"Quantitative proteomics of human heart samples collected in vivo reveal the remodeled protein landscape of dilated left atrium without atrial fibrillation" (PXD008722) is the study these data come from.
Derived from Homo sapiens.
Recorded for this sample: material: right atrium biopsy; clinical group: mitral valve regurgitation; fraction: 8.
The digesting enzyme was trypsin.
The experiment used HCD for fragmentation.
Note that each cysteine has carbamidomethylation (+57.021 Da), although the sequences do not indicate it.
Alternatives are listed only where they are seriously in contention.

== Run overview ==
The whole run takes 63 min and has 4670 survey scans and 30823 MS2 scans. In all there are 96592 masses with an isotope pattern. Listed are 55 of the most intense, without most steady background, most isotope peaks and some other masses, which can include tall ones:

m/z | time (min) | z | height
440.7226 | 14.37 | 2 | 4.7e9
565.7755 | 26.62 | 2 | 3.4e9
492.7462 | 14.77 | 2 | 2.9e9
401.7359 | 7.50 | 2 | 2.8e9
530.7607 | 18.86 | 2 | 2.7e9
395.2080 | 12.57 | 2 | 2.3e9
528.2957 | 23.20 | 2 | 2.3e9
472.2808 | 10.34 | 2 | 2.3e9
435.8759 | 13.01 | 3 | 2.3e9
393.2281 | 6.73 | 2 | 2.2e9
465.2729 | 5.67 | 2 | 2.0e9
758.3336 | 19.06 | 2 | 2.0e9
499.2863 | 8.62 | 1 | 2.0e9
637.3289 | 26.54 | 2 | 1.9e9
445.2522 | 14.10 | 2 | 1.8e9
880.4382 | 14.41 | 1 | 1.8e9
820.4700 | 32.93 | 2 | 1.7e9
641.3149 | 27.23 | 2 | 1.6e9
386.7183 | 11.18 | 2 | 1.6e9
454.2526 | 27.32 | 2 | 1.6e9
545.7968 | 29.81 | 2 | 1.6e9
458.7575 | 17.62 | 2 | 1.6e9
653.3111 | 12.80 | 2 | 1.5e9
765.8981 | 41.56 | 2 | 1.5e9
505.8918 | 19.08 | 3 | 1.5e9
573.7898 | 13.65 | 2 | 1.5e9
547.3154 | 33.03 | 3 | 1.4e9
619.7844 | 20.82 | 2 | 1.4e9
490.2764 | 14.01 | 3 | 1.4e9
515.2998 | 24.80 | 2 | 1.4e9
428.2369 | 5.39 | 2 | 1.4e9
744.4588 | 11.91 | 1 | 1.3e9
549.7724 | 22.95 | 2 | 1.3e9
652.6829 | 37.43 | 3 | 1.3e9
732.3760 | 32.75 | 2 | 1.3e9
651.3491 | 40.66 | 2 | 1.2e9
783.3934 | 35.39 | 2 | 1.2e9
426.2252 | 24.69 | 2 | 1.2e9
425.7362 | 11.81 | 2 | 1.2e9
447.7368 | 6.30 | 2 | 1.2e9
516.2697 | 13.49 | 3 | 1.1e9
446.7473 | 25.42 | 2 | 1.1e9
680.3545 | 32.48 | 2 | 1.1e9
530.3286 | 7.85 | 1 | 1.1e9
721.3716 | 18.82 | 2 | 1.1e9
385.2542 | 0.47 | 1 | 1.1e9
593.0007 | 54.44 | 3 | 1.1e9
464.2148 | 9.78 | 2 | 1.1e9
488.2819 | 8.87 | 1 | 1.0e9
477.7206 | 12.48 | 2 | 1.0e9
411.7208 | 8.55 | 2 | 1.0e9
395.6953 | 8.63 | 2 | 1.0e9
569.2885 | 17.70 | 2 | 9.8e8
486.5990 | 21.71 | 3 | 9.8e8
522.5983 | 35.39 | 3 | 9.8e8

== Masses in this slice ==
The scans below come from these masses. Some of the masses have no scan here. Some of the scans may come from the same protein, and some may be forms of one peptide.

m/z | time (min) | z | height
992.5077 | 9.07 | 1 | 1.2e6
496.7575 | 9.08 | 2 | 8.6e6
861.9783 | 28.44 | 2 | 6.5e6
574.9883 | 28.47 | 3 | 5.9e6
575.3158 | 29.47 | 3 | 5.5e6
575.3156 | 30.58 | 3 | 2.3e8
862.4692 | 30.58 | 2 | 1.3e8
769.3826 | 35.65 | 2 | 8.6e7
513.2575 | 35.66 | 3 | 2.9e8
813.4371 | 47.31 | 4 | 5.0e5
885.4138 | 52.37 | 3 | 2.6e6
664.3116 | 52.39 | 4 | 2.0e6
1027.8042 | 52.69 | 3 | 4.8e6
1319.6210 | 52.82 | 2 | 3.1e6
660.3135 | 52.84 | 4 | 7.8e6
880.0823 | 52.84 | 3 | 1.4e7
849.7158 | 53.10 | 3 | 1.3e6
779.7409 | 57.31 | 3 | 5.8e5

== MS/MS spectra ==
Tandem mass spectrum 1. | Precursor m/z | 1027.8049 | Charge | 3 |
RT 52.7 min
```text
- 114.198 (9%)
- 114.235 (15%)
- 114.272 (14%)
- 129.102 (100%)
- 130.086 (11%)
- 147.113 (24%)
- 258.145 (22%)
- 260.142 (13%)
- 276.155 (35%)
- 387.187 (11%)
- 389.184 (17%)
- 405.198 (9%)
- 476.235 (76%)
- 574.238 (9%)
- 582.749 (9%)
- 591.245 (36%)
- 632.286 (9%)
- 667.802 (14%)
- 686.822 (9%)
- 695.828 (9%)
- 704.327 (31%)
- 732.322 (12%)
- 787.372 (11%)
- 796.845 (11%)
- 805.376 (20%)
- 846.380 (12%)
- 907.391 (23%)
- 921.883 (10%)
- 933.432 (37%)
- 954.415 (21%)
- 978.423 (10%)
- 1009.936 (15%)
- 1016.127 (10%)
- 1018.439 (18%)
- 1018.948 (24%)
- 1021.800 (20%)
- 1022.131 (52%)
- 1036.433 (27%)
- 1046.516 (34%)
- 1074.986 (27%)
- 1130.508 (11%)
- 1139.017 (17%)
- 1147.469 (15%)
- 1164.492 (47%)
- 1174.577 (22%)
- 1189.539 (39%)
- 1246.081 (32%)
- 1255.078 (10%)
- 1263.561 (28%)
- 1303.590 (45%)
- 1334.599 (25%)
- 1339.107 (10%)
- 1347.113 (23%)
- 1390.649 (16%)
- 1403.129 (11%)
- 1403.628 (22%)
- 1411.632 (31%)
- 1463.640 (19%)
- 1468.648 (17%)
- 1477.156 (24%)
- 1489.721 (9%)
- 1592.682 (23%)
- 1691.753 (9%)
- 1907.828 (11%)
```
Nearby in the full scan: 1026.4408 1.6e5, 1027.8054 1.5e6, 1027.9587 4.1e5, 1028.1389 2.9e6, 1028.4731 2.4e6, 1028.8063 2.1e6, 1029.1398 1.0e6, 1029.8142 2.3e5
Best hit: KMESDLTQLQSEVEEAVQECRN(deam)AEEK
Match confidence: confident, 98%
Also possible: none
Annotated peaks: 129.102 [y1-18], 130.086 [y1-17], 147.113 [y1], 258.145 [y2-18], 260.142 [b2], 276.155 [y2], 387.187 [y3-18], 389.184 [b3], 405.198 [y3], 476.235 [y4], 574.238 [y5-17], 582.749 [y9(2+)], 591.245 [b5], 632.286 [y10(2+)], 667.802 [y11(2+)], 686.822 [b12-18(2+)], 695.828 [b12(2+)], 704.327 [b6], 732.322 [y12(2+)], 796.845 [y13(2+)], 805.376 [b7], 846.380 [y14(2+)], 907.391 [y7], 933.432 [b8], 954.415 [y16(2+)], 1009.936 [y17-17(2+)], 1018.439 [y17(2+)], 1018.948 [y17(2+) 13C], 1021.800 [precursor-18(3+)], 1022.131 [precursor-17(3+)], 1036.433 [y8], 1046.516 [b9], 1074.986 [y18(2+)], 1130.508 [y19-17(2+)], 1139.017 [y19(2+)], 1147.469 [y9-17], 1164.492 [y9], 1174.577 [b10], 1189.539 [y20(2+)], 1246.081 [b21(2+)], 1263.561 [y10], 1303.590 [b22(2+)], 1334.599 [y11], 1339.107 [b23(2+)], 1347.113 [y23(2+)], 1390.649 [b12], 1403.129 [y24-17(2+)], 1403.628 [b24(2+)], 1411.632 [y24(2+)], 1463.640 [y12], 1468.648 [y25-17(2+)], 1477.156 [y25(2+)], 1489.721 [b13], 1592.682 [y13], 1691.753 [y14], 1907.828 [y16]

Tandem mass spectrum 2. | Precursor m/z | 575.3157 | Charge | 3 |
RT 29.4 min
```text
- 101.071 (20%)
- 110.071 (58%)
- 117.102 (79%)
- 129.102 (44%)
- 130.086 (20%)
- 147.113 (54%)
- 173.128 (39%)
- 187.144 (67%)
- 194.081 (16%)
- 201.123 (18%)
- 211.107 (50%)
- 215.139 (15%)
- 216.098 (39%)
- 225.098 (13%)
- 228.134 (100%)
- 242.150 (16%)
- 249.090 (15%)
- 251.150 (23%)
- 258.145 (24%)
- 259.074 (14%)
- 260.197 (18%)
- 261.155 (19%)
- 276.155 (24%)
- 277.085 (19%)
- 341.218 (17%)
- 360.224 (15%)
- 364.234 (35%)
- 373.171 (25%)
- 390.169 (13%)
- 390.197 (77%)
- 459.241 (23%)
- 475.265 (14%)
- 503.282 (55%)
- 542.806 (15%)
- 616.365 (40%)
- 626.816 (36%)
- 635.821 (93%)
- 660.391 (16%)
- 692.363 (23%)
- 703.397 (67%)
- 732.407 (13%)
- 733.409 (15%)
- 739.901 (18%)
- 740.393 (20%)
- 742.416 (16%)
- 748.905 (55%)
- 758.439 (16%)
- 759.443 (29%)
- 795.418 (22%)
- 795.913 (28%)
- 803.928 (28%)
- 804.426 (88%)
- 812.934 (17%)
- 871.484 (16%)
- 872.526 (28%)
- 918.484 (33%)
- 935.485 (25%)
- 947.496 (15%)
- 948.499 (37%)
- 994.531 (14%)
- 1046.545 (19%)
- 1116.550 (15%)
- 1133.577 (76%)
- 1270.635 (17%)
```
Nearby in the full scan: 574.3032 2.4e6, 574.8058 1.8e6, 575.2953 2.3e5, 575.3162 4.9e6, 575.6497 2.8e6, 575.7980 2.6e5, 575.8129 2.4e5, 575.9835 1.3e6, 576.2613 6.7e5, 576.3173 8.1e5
Best hit: VQLLHSQNTSLINQ(deam)K
Match confidence: fairly confident, 95%
Also possible: none
Annotated peaks: 101.071 [imm. Q], 110.071 [imm. H], 129.102 [y1-18], 130.086 [y1-17], 147.113 [y1], 173.128 [int SL-28], 201.123 [int SL], 211.107 [b2-17], 216.098 [int SQ], 225.098 [int HS], 228.134 [b2], 242.150 [int QL], 251.150 [int LH], 258.145 [y2-18], 276.155 [y2], 341.218 [b3], 364.234 [int LLH], 373.171 [y3-17], 390.197 [y3], 503.282 [y4], 616.365 [y5], 626.816 [y11-18(2+)], 635.821 [y11(2+)], 692.363 [y12(2+)], 703.397 [y6], 739.901 [y13-18(2+)], 740.393 [y13-17(2+)], 748.905 [y13(2+)], 803.928 [y14-18(2+)], 804.426 [y14-17(2+)], 812.934 [y14(2+)], 918.484 [y8], 1046.545 [y9], 1116.550 [y10-17], 1133.577 [y10], 1270.635 [y11]

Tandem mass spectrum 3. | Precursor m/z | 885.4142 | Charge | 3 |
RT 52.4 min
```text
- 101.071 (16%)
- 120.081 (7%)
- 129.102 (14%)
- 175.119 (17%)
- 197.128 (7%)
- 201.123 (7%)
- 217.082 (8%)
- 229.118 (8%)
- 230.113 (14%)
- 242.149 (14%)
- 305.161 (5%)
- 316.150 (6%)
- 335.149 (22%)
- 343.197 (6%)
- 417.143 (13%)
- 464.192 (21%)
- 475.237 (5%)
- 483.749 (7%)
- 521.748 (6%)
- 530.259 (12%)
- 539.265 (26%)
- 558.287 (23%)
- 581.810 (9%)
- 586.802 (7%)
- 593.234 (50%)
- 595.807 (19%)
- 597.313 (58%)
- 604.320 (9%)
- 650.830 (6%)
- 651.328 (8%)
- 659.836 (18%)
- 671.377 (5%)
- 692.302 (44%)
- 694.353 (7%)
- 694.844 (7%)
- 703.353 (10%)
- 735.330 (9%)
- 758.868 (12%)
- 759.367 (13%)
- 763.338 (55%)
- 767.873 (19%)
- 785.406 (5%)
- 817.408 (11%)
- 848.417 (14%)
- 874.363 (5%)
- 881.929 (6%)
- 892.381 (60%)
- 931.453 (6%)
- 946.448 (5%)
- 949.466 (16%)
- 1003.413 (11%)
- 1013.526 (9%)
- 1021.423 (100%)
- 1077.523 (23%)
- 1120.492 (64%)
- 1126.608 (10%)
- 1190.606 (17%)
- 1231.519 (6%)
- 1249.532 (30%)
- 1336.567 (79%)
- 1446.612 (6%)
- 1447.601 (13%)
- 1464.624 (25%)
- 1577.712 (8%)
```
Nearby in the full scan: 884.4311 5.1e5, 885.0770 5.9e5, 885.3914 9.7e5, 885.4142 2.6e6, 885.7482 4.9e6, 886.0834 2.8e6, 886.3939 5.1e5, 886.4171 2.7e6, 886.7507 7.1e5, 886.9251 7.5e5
Best hit: KKM(ox)ESDLTQLQSEVEEAVQ(deam)ECR
Match confidence: confident, 99%
Also possible: none
Annotated peaks: 101.071 [imm. Q], 129.102 [b2(2+)], 175.119 [y1], 201.123 [int DL-28], 217.082 [int ES], 229.118 [int DL], 230.113 [int TQ], 242.149 [int QL], 316.150 [int SDL], 335.149 [y2], 343.197 [int LTQ], 464.192 [y3], 475.237 [b8(2+)], 530.259 [b9-18(2+)], 539.265 [b9(2+)], 586.802 [b10-18(2+)], 593.234 [y4], 595.807 [b10(2+)], 650.830 [b11-18(2+)], 651.328 [b11-17(2+)], 659.836 [b11(2+)], 692.302 [y5], 694.353 [b12-18(2+)], 694.844 [b12-17(2+)], 703.353 [b12(2+)], 735.330 [b6], 758.868 [b13-18(2+)], 759.367 [b13-17(2+)], 763.338 [y6], 767.873 [b13(2+)], 817.408 [b14(2+)], 848.417 [b7], 874.363 [y7-18], 881.929 [b15(2+)], 892.381 [y7], 931.453 [b8-18], 946.448 [b16(2+)], 949.466 [b8], 1003.413 [y8-18], 1013.526 [b9-64], 1021.423 [y8], 1077.523 [b9], 1120.492 [y9], 1126.608 [b10-64], 1190.606 [b10], 1231.519 [y10-18], 1249.532 [y10], 1336.567 [y11], 1446.612 [y12-18], 1447.601 [y12-17], 1464.624 [y12], 1577.712 [y13]

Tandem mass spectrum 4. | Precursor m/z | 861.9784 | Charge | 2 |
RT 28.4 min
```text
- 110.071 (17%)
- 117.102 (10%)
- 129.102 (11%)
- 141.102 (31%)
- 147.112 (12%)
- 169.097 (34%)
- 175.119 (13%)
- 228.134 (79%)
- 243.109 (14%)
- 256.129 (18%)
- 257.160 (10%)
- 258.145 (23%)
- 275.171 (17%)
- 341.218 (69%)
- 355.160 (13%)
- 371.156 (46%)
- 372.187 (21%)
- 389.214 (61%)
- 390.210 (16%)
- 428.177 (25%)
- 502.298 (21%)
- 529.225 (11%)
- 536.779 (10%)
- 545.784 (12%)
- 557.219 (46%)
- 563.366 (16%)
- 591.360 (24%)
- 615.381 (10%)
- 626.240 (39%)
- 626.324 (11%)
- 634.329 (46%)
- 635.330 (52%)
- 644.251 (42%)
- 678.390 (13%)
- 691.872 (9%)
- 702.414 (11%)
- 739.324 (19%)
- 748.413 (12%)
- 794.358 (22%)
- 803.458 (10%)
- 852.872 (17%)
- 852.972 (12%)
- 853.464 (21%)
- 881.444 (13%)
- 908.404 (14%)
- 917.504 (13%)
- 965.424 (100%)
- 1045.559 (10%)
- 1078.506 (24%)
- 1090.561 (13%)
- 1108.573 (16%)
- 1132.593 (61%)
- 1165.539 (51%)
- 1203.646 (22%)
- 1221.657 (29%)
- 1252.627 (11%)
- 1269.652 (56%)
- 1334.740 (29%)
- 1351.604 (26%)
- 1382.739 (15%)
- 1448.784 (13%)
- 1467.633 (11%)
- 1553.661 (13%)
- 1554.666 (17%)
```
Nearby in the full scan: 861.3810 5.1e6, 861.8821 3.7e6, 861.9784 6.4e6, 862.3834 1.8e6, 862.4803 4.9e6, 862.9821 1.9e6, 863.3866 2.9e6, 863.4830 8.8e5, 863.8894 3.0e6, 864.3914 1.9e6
Against scan 2, the neutral mass is about 0.98 Da lighter. The peaks in common include that scan's b2, b3 and y1. Shifted by that mass: that scan's y2 to 275.171, y3 to 389.214, y4 to 502.298, y5 to 615.381, y6 to 702.414.
Best hit: VQLLHSQNTSLINQK
Match confidence: confident, 99%
Also possible: none
Annotated peaks: 110.071 [imm. H], 129.102 [y1-18], 147.112 [y1], 228.134 [b2], 243.109 [int QN], 257.160 [y2-18], 258.145 [y2-17], 275.171 [y2], 341.218 [b3], 372.187 [y3-17], 389.214 [y3], 502.298 [y4], 545.784 [b10-18(2+)], 563.366 [a5], 591.360 [b5], 615.381 [y5], 626.324 [y11-18(2+)], 635.330 [y11(2+)], 678.390 [b6], 691.872 [y12(2+)], 702.414 [y6], 748.413 [y13(2+)], 803.458 [y7], 852.972 [precursor-18(2+)], 853.464 [precursor-17(2+)], 917.504 [y8], 1045.559 [y9], 1090.561 [b10-18], 1108.573 [b10], 1132.593 [y10], 1203.646 [b11-18], 1221.657 [b11], 1252.627 [y11-17], 1269.652 [y11], 1334.740 [b12], 1382.739 [y12], 1448.784 [b13]

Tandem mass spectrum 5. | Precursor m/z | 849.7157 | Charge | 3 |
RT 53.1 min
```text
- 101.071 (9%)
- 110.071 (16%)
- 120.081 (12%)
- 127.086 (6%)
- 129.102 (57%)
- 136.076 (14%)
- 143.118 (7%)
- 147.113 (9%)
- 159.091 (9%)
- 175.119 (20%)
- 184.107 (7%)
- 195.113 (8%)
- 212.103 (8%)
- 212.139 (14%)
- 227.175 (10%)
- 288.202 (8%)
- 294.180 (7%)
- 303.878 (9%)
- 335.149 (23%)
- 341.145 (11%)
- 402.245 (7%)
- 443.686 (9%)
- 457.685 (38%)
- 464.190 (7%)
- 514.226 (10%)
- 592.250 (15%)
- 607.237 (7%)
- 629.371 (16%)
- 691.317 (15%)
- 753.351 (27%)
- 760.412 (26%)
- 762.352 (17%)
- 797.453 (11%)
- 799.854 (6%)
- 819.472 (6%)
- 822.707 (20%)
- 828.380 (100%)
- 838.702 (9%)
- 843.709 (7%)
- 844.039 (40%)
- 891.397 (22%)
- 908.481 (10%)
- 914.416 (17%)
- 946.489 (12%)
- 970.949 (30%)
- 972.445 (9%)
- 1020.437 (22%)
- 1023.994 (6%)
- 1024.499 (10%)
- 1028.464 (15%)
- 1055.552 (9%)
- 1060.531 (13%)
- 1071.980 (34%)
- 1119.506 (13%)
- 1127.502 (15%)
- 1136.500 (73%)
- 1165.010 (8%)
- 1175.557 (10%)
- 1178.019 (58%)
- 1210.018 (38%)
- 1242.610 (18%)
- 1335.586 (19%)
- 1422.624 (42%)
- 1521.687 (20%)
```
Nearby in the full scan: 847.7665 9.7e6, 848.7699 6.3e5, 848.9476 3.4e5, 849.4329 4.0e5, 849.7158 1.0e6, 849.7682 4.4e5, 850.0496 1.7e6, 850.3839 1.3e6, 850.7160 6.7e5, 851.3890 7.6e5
Compared with scan 3, the neutral mass is about 107.10 Da lighter. Recurring here: scan 3's y1, y2 and y3.
Best hit: KM(ox)ESDLTQLQSEVEEAVQECR and a sodium ion in place of a proton (+21.982 Da), position not fixed by the fragments
Match confidence: fairly confident, 90%
Also possible: none
Annotated peaks: 101.071 [imm. Q], 175.119 [y1], 212.139 [b2-64], 335.149 [y2], 464.190 [y3], 592.250 [y4], 607.237 [b5], 691.317 [y5], 762.352 [y6], 799.854 [y13(2+)], 828.380 [precursor-64(3+)], 843.709 [precursor-18(3+)], 844.039 [precursor-17(3+)], 891.397 [y7], 914.416 [y15(2+)], 970.949 [y16(2+)], 1020.437 [y8], 1028.464 [y17(2+)], 1071.980 [y18(2+)], 1119.506 [y9], 1127.502 [y19-18(2+)], 1136.500 [y19(2+)], 1178.019 [y20-64(2+)], 1210.018 [y20(2+)]

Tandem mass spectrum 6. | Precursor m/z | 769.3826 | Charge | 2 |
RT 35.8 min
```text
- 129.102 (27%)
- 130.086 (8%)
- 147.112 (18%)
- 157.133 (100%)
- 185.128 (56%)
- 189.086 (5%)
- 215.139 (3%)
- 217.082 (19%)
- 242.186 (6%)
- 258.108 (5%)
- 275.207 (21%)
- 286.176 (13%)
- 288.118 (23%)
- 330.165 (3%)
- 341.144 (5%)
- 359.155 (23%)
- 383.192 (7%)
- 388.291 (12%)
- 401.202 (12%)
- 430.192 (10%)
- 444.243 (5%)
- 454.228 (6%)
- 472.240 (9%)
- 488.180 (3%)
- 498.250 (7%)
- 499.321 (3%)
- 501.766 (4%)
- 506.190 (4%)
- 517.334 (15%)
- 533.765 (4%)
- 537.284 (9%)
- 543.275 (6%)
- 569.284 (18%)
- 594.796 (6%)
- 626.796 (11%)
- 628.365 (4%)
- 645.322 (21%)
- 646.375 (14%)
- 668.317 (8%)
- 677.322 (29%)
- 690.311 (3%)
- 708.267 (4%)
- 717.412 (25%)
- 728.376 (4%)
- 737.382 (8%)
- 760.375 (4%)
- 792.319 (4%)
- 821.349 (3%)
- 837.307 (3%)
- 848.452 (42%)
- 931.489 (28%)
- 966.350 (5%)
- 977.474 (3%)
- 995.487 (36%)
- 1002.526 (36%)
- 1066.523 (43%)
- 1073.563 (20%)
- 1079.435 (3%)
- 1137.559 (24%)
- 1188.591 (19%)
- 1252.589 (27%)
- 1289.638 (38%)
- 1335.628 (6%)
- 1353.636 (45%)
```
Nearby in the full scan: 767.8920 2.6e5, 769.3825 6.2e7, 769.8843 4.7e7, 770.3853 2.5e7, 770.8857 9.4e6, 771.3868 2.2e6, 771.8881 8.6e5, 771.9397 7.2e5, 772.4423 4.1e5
Best hit: AITDAAM(ox)MAEELKK
Match confidence: confident, 99%
Also possible: none
Annotated peaks: 129.102 [y1-18], 130.086 [y1-17], 147.112 [y1], 157.133 [a2], 185.128 [b2], 189.086 [int TD-28], 215.139 [int IT], 217.082 [int TD], 242.186 [int LK], 258.108 [int DAA], 275.207 [y2], 286.176 [b3], 288.118 [int TDA], 330.165 [int ITD], 359.155 [int TDAA], 383.192 [b4-18], 388.291 [y3], 401.202 [b4], 444.243 [a5], 454.228 [b5-18], 472.240 [b5], 498.250 [y8(2+)], 499.321 [y4-18], 501.766 [y9-64(2+)], 517.334 [y4], 533.765 [y9(2+)], 537.284 [y10-64(2+)], 543.275 [b6], 569.284 [y10(2+)], 594.796 [y11-64(2+)], 626.796 [y11(2+)], 628.365 [y5-18], 645.322 [y12-64(2+)], 646.375 [y5], 668.317 [y12-18(2+)], 677.322 [y12(2+)], 690.311 [b7], 717.412 [y6], 737.382 [precursor-64(2+)], 760.375 [precursor-18(2+)], 821.349 [b8], 848.452 [y7], 931.489 [y8-64], 977.474 [y8-18], 995.487 [y8], 1002.526 [y9-64], 1066.523 [y9], 1073.563 [y10-64], 1137.559 [y10], 1188.591 [y11-64], 1252.589 [y11], 1289.638 [y12-64], 1335.628 [y12-18], 1353.636 [y12]

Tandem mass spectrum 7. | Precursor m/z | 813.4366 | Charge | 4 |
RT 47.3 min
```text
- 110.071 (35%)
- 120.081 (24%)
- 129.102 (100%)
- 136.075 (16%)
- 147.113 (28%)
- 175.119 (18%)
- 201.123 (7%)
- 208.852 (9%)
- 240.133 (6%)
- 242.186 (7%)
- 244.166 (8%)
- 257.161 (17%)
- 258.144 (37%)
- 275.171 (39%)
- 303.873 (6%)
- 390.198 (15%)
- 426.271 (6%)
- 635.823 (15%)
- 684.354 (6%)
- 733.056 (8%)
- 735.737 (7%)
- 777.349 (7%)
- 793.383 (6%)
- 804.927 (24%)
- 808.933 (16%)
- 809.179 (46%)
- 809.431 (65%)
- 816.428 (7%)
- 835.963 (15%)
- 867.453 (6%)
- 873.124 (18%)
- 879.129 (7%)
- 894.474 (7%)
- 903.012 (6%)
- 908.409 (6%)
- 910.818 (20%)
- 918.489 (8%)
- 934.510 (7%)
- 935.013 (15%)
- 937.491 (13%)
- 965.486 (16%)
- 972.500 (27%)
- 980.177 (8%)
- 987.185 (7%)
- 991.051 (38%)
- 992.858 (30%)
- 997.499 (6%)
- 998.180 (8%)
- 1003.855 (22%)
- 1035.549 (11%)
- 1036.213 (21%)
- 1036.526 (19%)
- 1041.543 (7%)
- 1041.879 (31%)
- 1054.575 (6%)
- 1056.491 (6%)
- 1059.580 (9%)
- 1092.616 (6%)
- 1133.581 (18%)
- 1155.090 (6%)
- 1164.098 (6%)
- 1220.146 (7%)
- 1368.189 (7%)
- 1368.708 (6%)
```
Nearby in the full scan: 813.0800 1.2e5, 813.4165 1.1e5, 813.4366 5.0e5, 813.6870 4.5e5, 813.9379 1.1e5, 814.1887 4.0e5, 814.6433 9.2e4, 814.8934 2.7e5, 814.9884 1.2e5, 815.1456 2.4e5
Compared with scan 2, the neutral mass is about 1526.79 Da heavier. Recurring here: scan 2's y1, y3, y8, y10 and y11(2+).
Best hit: KLAEQELIETSERVQLLHSQNTSLIN(deam)QK
Match confidence: confident, 98%
Also possible: none
Annotated peaks: 110.071 [imm. H], 129.102 [y1-18], 147.113 [y1], 201.123 [int SL], 242.186 [b2], 257.161 [y2-18], 258.144 [y2-17], 275.171 [y2], 390.198 [y3], 635.823 [y11(2+)], 733.056 [y19(3+)], 735.737 [b19(3+)], 804.927 [b14-18(2+)], 808.933 [precursor-18(4+)], 809.179 [precursor-17(4+)], 809.431 [precursor-17(4+) 13C], 816.428 [b21(3+)], 879.129 [b23(3+)], 894.474 [y23(3+)], 918.489 [y8], 934.510 [b16(2+)], 935.013 [b16(2+) 13C], 980.177 [y25(3+)], 991.051 [b17(2+)], 992.858 [b26(3+)], 1003.855 [y26(3+)], 1035.549 [b27(3+)], 1041.543 [y27(3+)], 1054.575 [b9], 1059.580 [b18(2+)], 1133.581 [y10], 1155.090 [y20-17(2+)], 1220.146 [y21(2+)]

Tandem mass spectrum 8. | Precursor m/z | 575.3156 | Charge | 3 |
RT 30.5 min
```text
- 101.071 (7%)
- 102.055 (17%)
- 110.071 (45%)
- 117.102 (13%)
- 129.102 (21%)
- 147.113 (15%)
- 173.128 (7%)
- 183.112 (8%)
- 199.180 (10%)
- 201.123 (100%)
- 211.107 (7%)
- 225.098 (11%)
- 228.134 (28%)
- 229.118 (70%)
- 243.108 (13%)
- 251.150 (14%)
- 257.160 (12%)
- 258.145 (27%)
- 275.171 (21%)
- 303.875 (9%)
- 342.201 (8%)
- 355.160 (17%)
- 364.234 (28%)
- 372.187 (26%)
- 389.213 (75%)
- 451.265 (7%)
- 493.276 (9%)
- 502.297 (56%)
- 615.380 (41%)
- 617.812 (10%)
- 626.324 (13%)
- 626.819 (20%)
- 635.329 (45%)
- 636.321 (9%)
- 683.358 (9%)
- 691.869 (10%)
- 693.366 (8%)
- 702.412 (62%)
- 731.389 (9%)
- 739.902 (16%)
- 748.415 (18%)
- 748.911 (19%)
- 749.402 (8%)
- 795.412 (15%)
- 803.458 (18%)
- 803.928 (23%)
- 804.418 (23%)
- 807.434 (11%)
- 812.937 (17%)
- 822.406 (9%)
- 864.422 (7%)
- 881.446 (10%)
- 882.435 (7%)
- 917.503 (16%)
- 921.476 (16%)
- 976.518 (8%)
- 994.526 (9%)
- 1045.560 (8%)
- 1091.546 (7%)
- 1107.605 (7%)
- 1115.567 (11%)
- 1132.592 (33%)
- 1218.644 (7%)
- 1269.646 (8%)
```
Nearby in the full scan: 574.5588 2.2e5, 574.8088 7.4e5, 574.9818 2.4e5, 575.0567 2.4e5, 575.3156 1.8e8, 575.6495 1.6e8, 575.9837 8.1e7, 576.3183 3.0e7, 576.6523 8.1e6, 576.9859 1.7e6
Relative to scan 4, this peptide measures about 0.98 Da heavier. Shared peaks include that scan's y7, y8, y9, y10, y11, y11(2+), y12(2+) and y13(2+). Shifted by that mass: scan 4's b2 to 229.118, b3 to 342.201.
Best hit: VQ(deam)LLHSQNTSLINQK
Match confidence: confident, 98%
Also possible: none
Annotated peaks: 101.071 [imm. Q], 110.071 [imm. H], 129.102 [y1-18], 147.113 [y1], 201.123 [a2], 211.107 [b2-18], 225.098 [int HS], 228.134 [int IN], 229.118 [b2], 243.108 [int QN], 251.150 [int LH], 257.160 [y2-18], 258.145 [y2-17], 275.171 [y2], 342.201 [b3], 364.234 [int LLH], 372.187 [y3-17], 389.213 [y3], 451.265 [int LLHS], 493.276 [int Q(deam)LLH], 502.297 [y4], 615.380 [y5], 626.324 [y11-18(2+)], 626.819 [y11-17(2+)], 635.329 [y11(2+)], 683.358 [y12-17(2+)], 691.869 [y12(2+)], 702.412 [y6], 739.902 [y13-17(2+)], 748.415 [y13(2+)], 748.911 [y13(2+) 13C], 803.458 [y7], 803.928 [y14-18(2+)], 804.418 [y14-17(2+)], 807.434 [b7], 812.937 [y14(2+)], 917.503 [y8], 921.476 [b8], 1045.560 [y9], 1091.546 [b10-18], 1115.567 [y10-17], 1132.592 [y10], 1269.646 [y11]

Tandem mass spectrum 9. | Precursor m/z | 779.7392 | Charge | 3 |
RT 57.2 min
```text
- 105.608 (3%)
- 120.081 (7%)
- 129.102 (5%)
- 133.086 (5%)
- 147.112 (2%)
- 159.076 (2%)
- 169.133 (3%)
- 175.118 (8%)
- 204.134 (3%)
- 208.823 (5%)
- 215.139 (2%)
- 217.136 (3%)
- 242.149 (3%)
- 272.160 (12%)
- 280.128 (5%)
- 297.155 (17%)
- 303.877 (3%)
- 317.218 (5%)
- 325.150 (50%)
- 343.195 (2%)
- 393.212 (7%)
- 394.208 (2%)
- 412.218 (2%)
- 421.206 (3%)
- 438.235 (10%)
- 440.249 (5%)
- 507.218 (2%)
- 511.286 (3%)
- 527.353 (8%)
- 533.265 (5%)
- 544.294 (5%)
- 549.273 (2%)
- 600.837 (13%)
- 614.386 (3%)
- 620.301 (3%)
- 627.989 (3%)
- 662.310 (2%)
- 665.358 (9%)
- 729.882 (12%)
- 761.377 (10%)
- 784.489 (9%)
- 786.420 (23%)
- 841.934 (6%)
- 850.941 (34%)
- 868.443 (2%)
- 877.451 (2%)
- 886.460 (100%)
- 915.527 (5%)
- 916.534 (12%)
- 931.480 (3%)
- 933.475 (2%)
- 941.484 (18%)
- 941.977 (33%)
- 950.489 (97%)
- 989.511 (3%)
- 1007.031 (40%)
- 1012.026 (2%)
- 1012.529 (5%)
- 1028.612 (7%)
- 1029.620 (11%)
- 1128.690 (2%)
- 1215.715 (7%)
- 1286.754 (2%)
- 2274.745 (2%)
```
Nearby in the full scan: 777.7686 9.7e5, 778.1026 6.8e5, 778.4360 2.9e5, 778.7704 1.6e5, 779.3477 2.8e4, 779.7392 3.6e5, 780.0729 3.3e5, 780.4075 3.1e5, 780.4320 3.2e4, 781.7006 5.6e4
Best hit: N(-nh3)NLLQAELEELRAVVEQTER
Match confidence: doubtful, 35%
Also possible: NN(-nh3)LLQAELEELRAVVEQTER (doubtful, 35%)
Positional isomers that this scan does not fully resolve.
Annotated peaks (first sequence): 175.118 [y1], 242.149 [int LQ], 297.155 [a3], 325.150 [b3], 421.206 [b4-17], 438.235 [b4], 533.265 [y4], 544.294 [y9(2+)], 600.837 [y10(2+)], 620.301 [b6-17], 662.310 [y5], 665.358 [y11(2+)], 729.882 [y12(2+)], 761.377 [y6], 786.420 [y13(2+)], 841.934 [y14-18(2+)], 850.941 [y14(2+)], 877.451 [y15-18(2+)], 886.460 [y15(2+)], 931.480 [y8], 941.484 [y16-18(2+)], 941.977 [y16-17(2+)], 950.489 [y16(2+)], 1007.031 [y17(2+)]

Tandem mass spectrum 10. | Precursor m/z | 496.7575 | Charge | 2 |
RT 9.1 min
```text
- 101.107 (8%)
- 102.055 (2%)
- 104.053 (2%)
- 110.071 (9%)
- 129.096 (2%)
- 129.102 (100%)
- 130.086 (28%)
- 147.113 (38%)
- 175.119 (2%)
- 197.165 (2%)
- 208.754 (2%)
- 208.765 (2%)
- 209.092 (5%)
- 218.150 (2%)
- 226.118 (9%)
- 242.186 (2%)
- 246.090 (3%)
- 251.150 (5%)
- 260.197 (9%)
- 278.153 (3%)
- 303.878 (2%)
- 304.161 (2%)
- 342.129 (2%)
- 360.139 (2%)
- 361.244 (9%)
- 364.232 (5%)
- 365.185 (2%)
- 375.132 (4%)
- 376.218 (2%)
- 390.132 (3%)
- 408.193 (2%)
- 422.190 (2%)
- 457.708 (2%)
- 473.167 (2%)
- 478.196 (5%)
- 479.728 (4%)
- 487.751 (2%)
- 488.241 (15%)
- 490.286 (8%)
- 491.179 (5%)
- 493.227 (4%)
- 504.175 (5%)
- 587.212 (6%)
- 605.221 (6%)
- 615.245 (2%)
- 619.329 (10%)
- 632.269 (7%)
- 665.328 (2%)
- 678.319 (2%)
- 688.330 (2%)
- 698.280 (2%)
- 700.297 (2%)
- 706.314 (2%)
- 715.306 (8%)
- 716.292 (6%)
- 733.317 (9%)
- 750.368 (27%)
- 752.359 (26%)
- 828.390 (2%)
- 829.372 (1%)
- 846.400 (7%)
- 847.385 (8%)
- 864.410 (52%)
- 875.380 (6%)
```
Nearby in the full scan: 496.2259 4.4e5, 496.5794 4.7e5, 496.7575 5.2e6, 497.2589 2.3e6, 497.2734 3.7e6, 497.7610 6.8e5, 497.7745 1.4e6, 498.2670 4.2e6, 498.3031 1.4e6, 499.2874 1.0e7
Best hit: KNMEQ(deam)TIK
Match confidence: confident, 99%
Also possible: none
Annotated peaks: 101.107 [a1], 102.055 [imm. E], 104.053 [imm. M], 129.102 [y1-18], 130.086 [y1-17], 147.113 [y1], 226.118 [b2-17], 242.186 [y2-18], 246.090 [int NM], 260.197 [y2], 342.129 [int EQ(deam)T-18], 360.139 [int EQ(deam)T], 361.244 [y3], 375.132 [int NME], 390.132 [int MEQ(deam)], 487.751 [precursor-18(2+)], 488.241 [precursor-17(2+)], 490.286 [y4], 491.179 [int MEQ(deam)T], 504.175 [int NMEQ(deam)], 615.245 [b5-17], 619.329 [y5], 632.269 [b5], 715.306 [b6-18], 716.292 [b6-17], 733.317 [b6], 750.368 [y6], 828.390 [b7-18], 829.372 [b7-17], 846.400 [b7], 847.385 [y7-17], 864.410 [y7]

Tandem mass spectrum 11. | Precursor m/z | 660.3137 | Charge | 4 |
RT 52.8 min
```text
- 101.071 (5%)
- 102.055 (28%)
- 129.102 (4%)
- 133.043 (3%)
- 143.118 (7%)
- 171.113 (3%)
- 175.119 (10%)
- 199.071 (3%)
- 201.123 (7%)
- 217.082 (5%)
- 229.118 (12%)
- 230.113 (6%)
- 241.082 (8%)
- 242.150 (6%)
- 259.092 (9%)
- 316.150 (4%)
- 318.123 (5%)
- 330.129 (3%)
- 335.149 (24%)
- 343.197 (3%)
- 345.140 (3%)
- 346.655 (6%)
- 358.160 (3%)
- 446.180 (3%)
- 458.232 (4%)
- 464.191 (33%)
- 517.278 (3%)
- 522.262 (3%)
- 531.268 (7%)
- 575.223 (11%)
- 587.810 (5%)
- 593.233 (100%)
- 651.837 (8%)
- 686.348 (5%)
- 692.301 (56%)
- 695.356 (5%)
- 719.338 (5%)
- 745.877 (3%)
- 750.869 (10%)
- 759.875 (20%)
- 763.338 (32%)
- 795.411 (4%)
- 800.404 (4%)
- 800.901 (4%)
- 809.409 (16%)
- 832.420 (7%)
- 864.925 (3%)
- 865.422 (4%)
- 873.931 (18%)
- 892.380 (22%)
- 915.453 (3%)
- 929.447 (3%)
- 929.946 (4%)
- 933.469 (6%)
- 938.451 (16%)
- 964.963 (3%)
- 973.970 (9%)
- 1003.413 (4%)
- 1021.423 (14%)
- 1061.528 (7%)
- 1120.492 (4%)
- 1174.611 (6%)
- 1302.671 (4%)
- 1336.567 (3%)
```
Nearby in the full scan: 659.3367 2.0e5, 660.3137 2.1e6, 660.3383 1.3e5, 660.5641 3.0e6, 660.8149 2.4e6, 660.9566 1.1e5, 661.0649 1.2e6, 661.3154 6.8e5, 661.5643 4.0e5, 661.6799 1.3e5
Against scan 3, this peptide measures about 16.00 Da lighter. Recurring here: that scan's y3, y4, y5, y6, y7, y8, y9 and y11. Moved by the same mass, divided by the ion's charge: that scan's b6 to 719.338, b7 to 832.420, b8 to 933.469, b9 to 1061.528, b9(2+) to 531.268.
Best hit: KKMESDLTQLQSEVEEAVQ(deam)ECR
Match confidence: confident, 99%
Also possible: none
Annotated peaks: 101.071 [imm. Q], 102.055 [imm. E], 129.102 [b2(2+)], 133.043 [imm. C(cam)], 143.118 [int AV-28], 171.113 [int AV], 175.119 [y1], 199.071 [int ES-18], 201.123 [int DL-28], 217.082 [int ES], 229.118 [int DL], 230.113 [int TQ], 241.082 [int EE-18], 242.150 [int QL], 259.092 [int EE], 316.150 [int SDL], 318.123 [y2-17], 330.129 [int EEA], 335.149 [y2], 343.197 [int LTQ], 345.140 [int QSE], 346.655 [y5(2+)], 358.160 [int EVE], 446.180 [y3-18], 458.232 [b8-18(2+)], 464.191 [y3], 517.278 [b4], 522.262 [b9-18(2+)], 531.268 [b9(2+)], 575.223 [y4-18], 587.810 [b10(2+)], 593.233 [y4], 651.837 [b11(2+)], 686.348 [b12-18(2+)], 692.301 [y5], 695.356 [b12(2+)], 719.338 [b6], 750.869 [b13-18(2+)], 759.875 [b13(2+)], 763.338 [y6], 800.404 [b14-18(2+)], 800.901 [b14-17(2+)], 809.409 [b14(2+)], 832.420 [b7], 864.925 [b15-18(2+)], 865.422 [b15-17(2+)], 873.931 [b15(2+)], 892.380 [y7], 915.453 [b8-18], 929.447 [b16-18(2+)], 929.946 [b16-17(2+)], 933.469 [b8], 938.451 [b16(2+)], 964.963 [b17-18(2+)], 973.970 [b17(2+)], 1003.413 [y8-18], 1021.423 [y8], 1061.528 [b9], 1120.492 [y9], 1174.611 [b10], 1302.671 [b11], 1336.567 [y11]

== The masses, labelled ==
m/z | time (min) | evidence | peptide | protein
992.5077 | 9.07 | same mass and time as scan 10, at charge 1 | KNMEQ(deam)TIK | MYH6 (or a close relative)
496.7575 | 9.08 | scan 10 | KNMEQ(deam)TIK | MYH6 (or a close relative)
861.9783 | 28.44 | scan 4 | VQLLHSQNTSLINQK | MYH6 (or a close relative)
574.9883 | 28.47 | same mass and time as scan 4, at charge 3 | VQLLHSQNTSLINQK | MYH6 (or a close relative)
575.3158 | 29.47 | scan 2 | VQLLHSQNTSLINQ(deam)K | MYH6 (or a close relative)
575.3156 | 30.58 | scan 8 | VQ(deam)LLHSQNTSLINQK | MYH6 (or a close relative)
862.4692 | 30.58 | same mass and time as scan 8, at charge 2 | VQ(deam)LLHSQNTSLINQK | MYH6 (or a close relative)
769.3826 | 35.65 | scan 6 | AITDAAM(ox)MAEELKK | MYH6 (or a close relative)
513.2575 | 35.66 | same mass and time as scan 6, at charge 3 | AITDAAM(ox)MAEELKK | MYH6 (or a close relative)
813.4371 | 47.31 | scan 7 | KLAEQELIETSERVQLLHSQNTSLIN(deam)QK | MYH6 (or a close relative)
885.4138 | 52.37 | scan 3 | KKM(ox)ESDLTQLQSEVEEAVQ(deam)ECR | MYH6
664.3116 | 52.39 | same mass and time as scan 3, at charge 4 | KKM(ox)ESDLTQLQSEVEEAVQ(deam)ECR | MYH6
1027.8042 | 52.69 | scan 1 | KMESDLTQLQSEVEEAVQECRN(deam)AEEK | MYH6
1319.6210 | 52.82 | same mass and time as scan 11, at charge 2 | KKMESDLTQLQSEVEEAVQ(deam)ECR | MYH6
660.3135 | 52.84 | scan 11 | KKMESDLTQLQSEVEEAVQ(deam)ECR | MYH6
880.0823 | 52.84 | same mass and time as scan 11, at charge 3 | KKMESDLTQLQSEVEEAVQ(deam)ECR | MYH6
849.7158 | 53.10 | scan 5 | KM(ox)ESDLTQLQSEVEEAVQECR with a sodium ion in place of a proton (+21.982 Da) (unlocalised) | MYH6
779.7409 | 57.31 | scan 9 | N(-nh3)NLLQAELEELRAVVEQTER (only a guess) | MYH6 (or a close relative), if the peptide is right

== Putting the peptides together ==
- Scans 1, 2, 3, 4, 5, 6, 7, 8, 10 and 11: 7 peptides of Myosin-6 (MYH6, P13533). These scans cover residues 1702-1756, 1760-1773 and 1786-1793 of its 1939 residues. 4 of the peptides could also come from a close relative. Scan 9 may belong here too.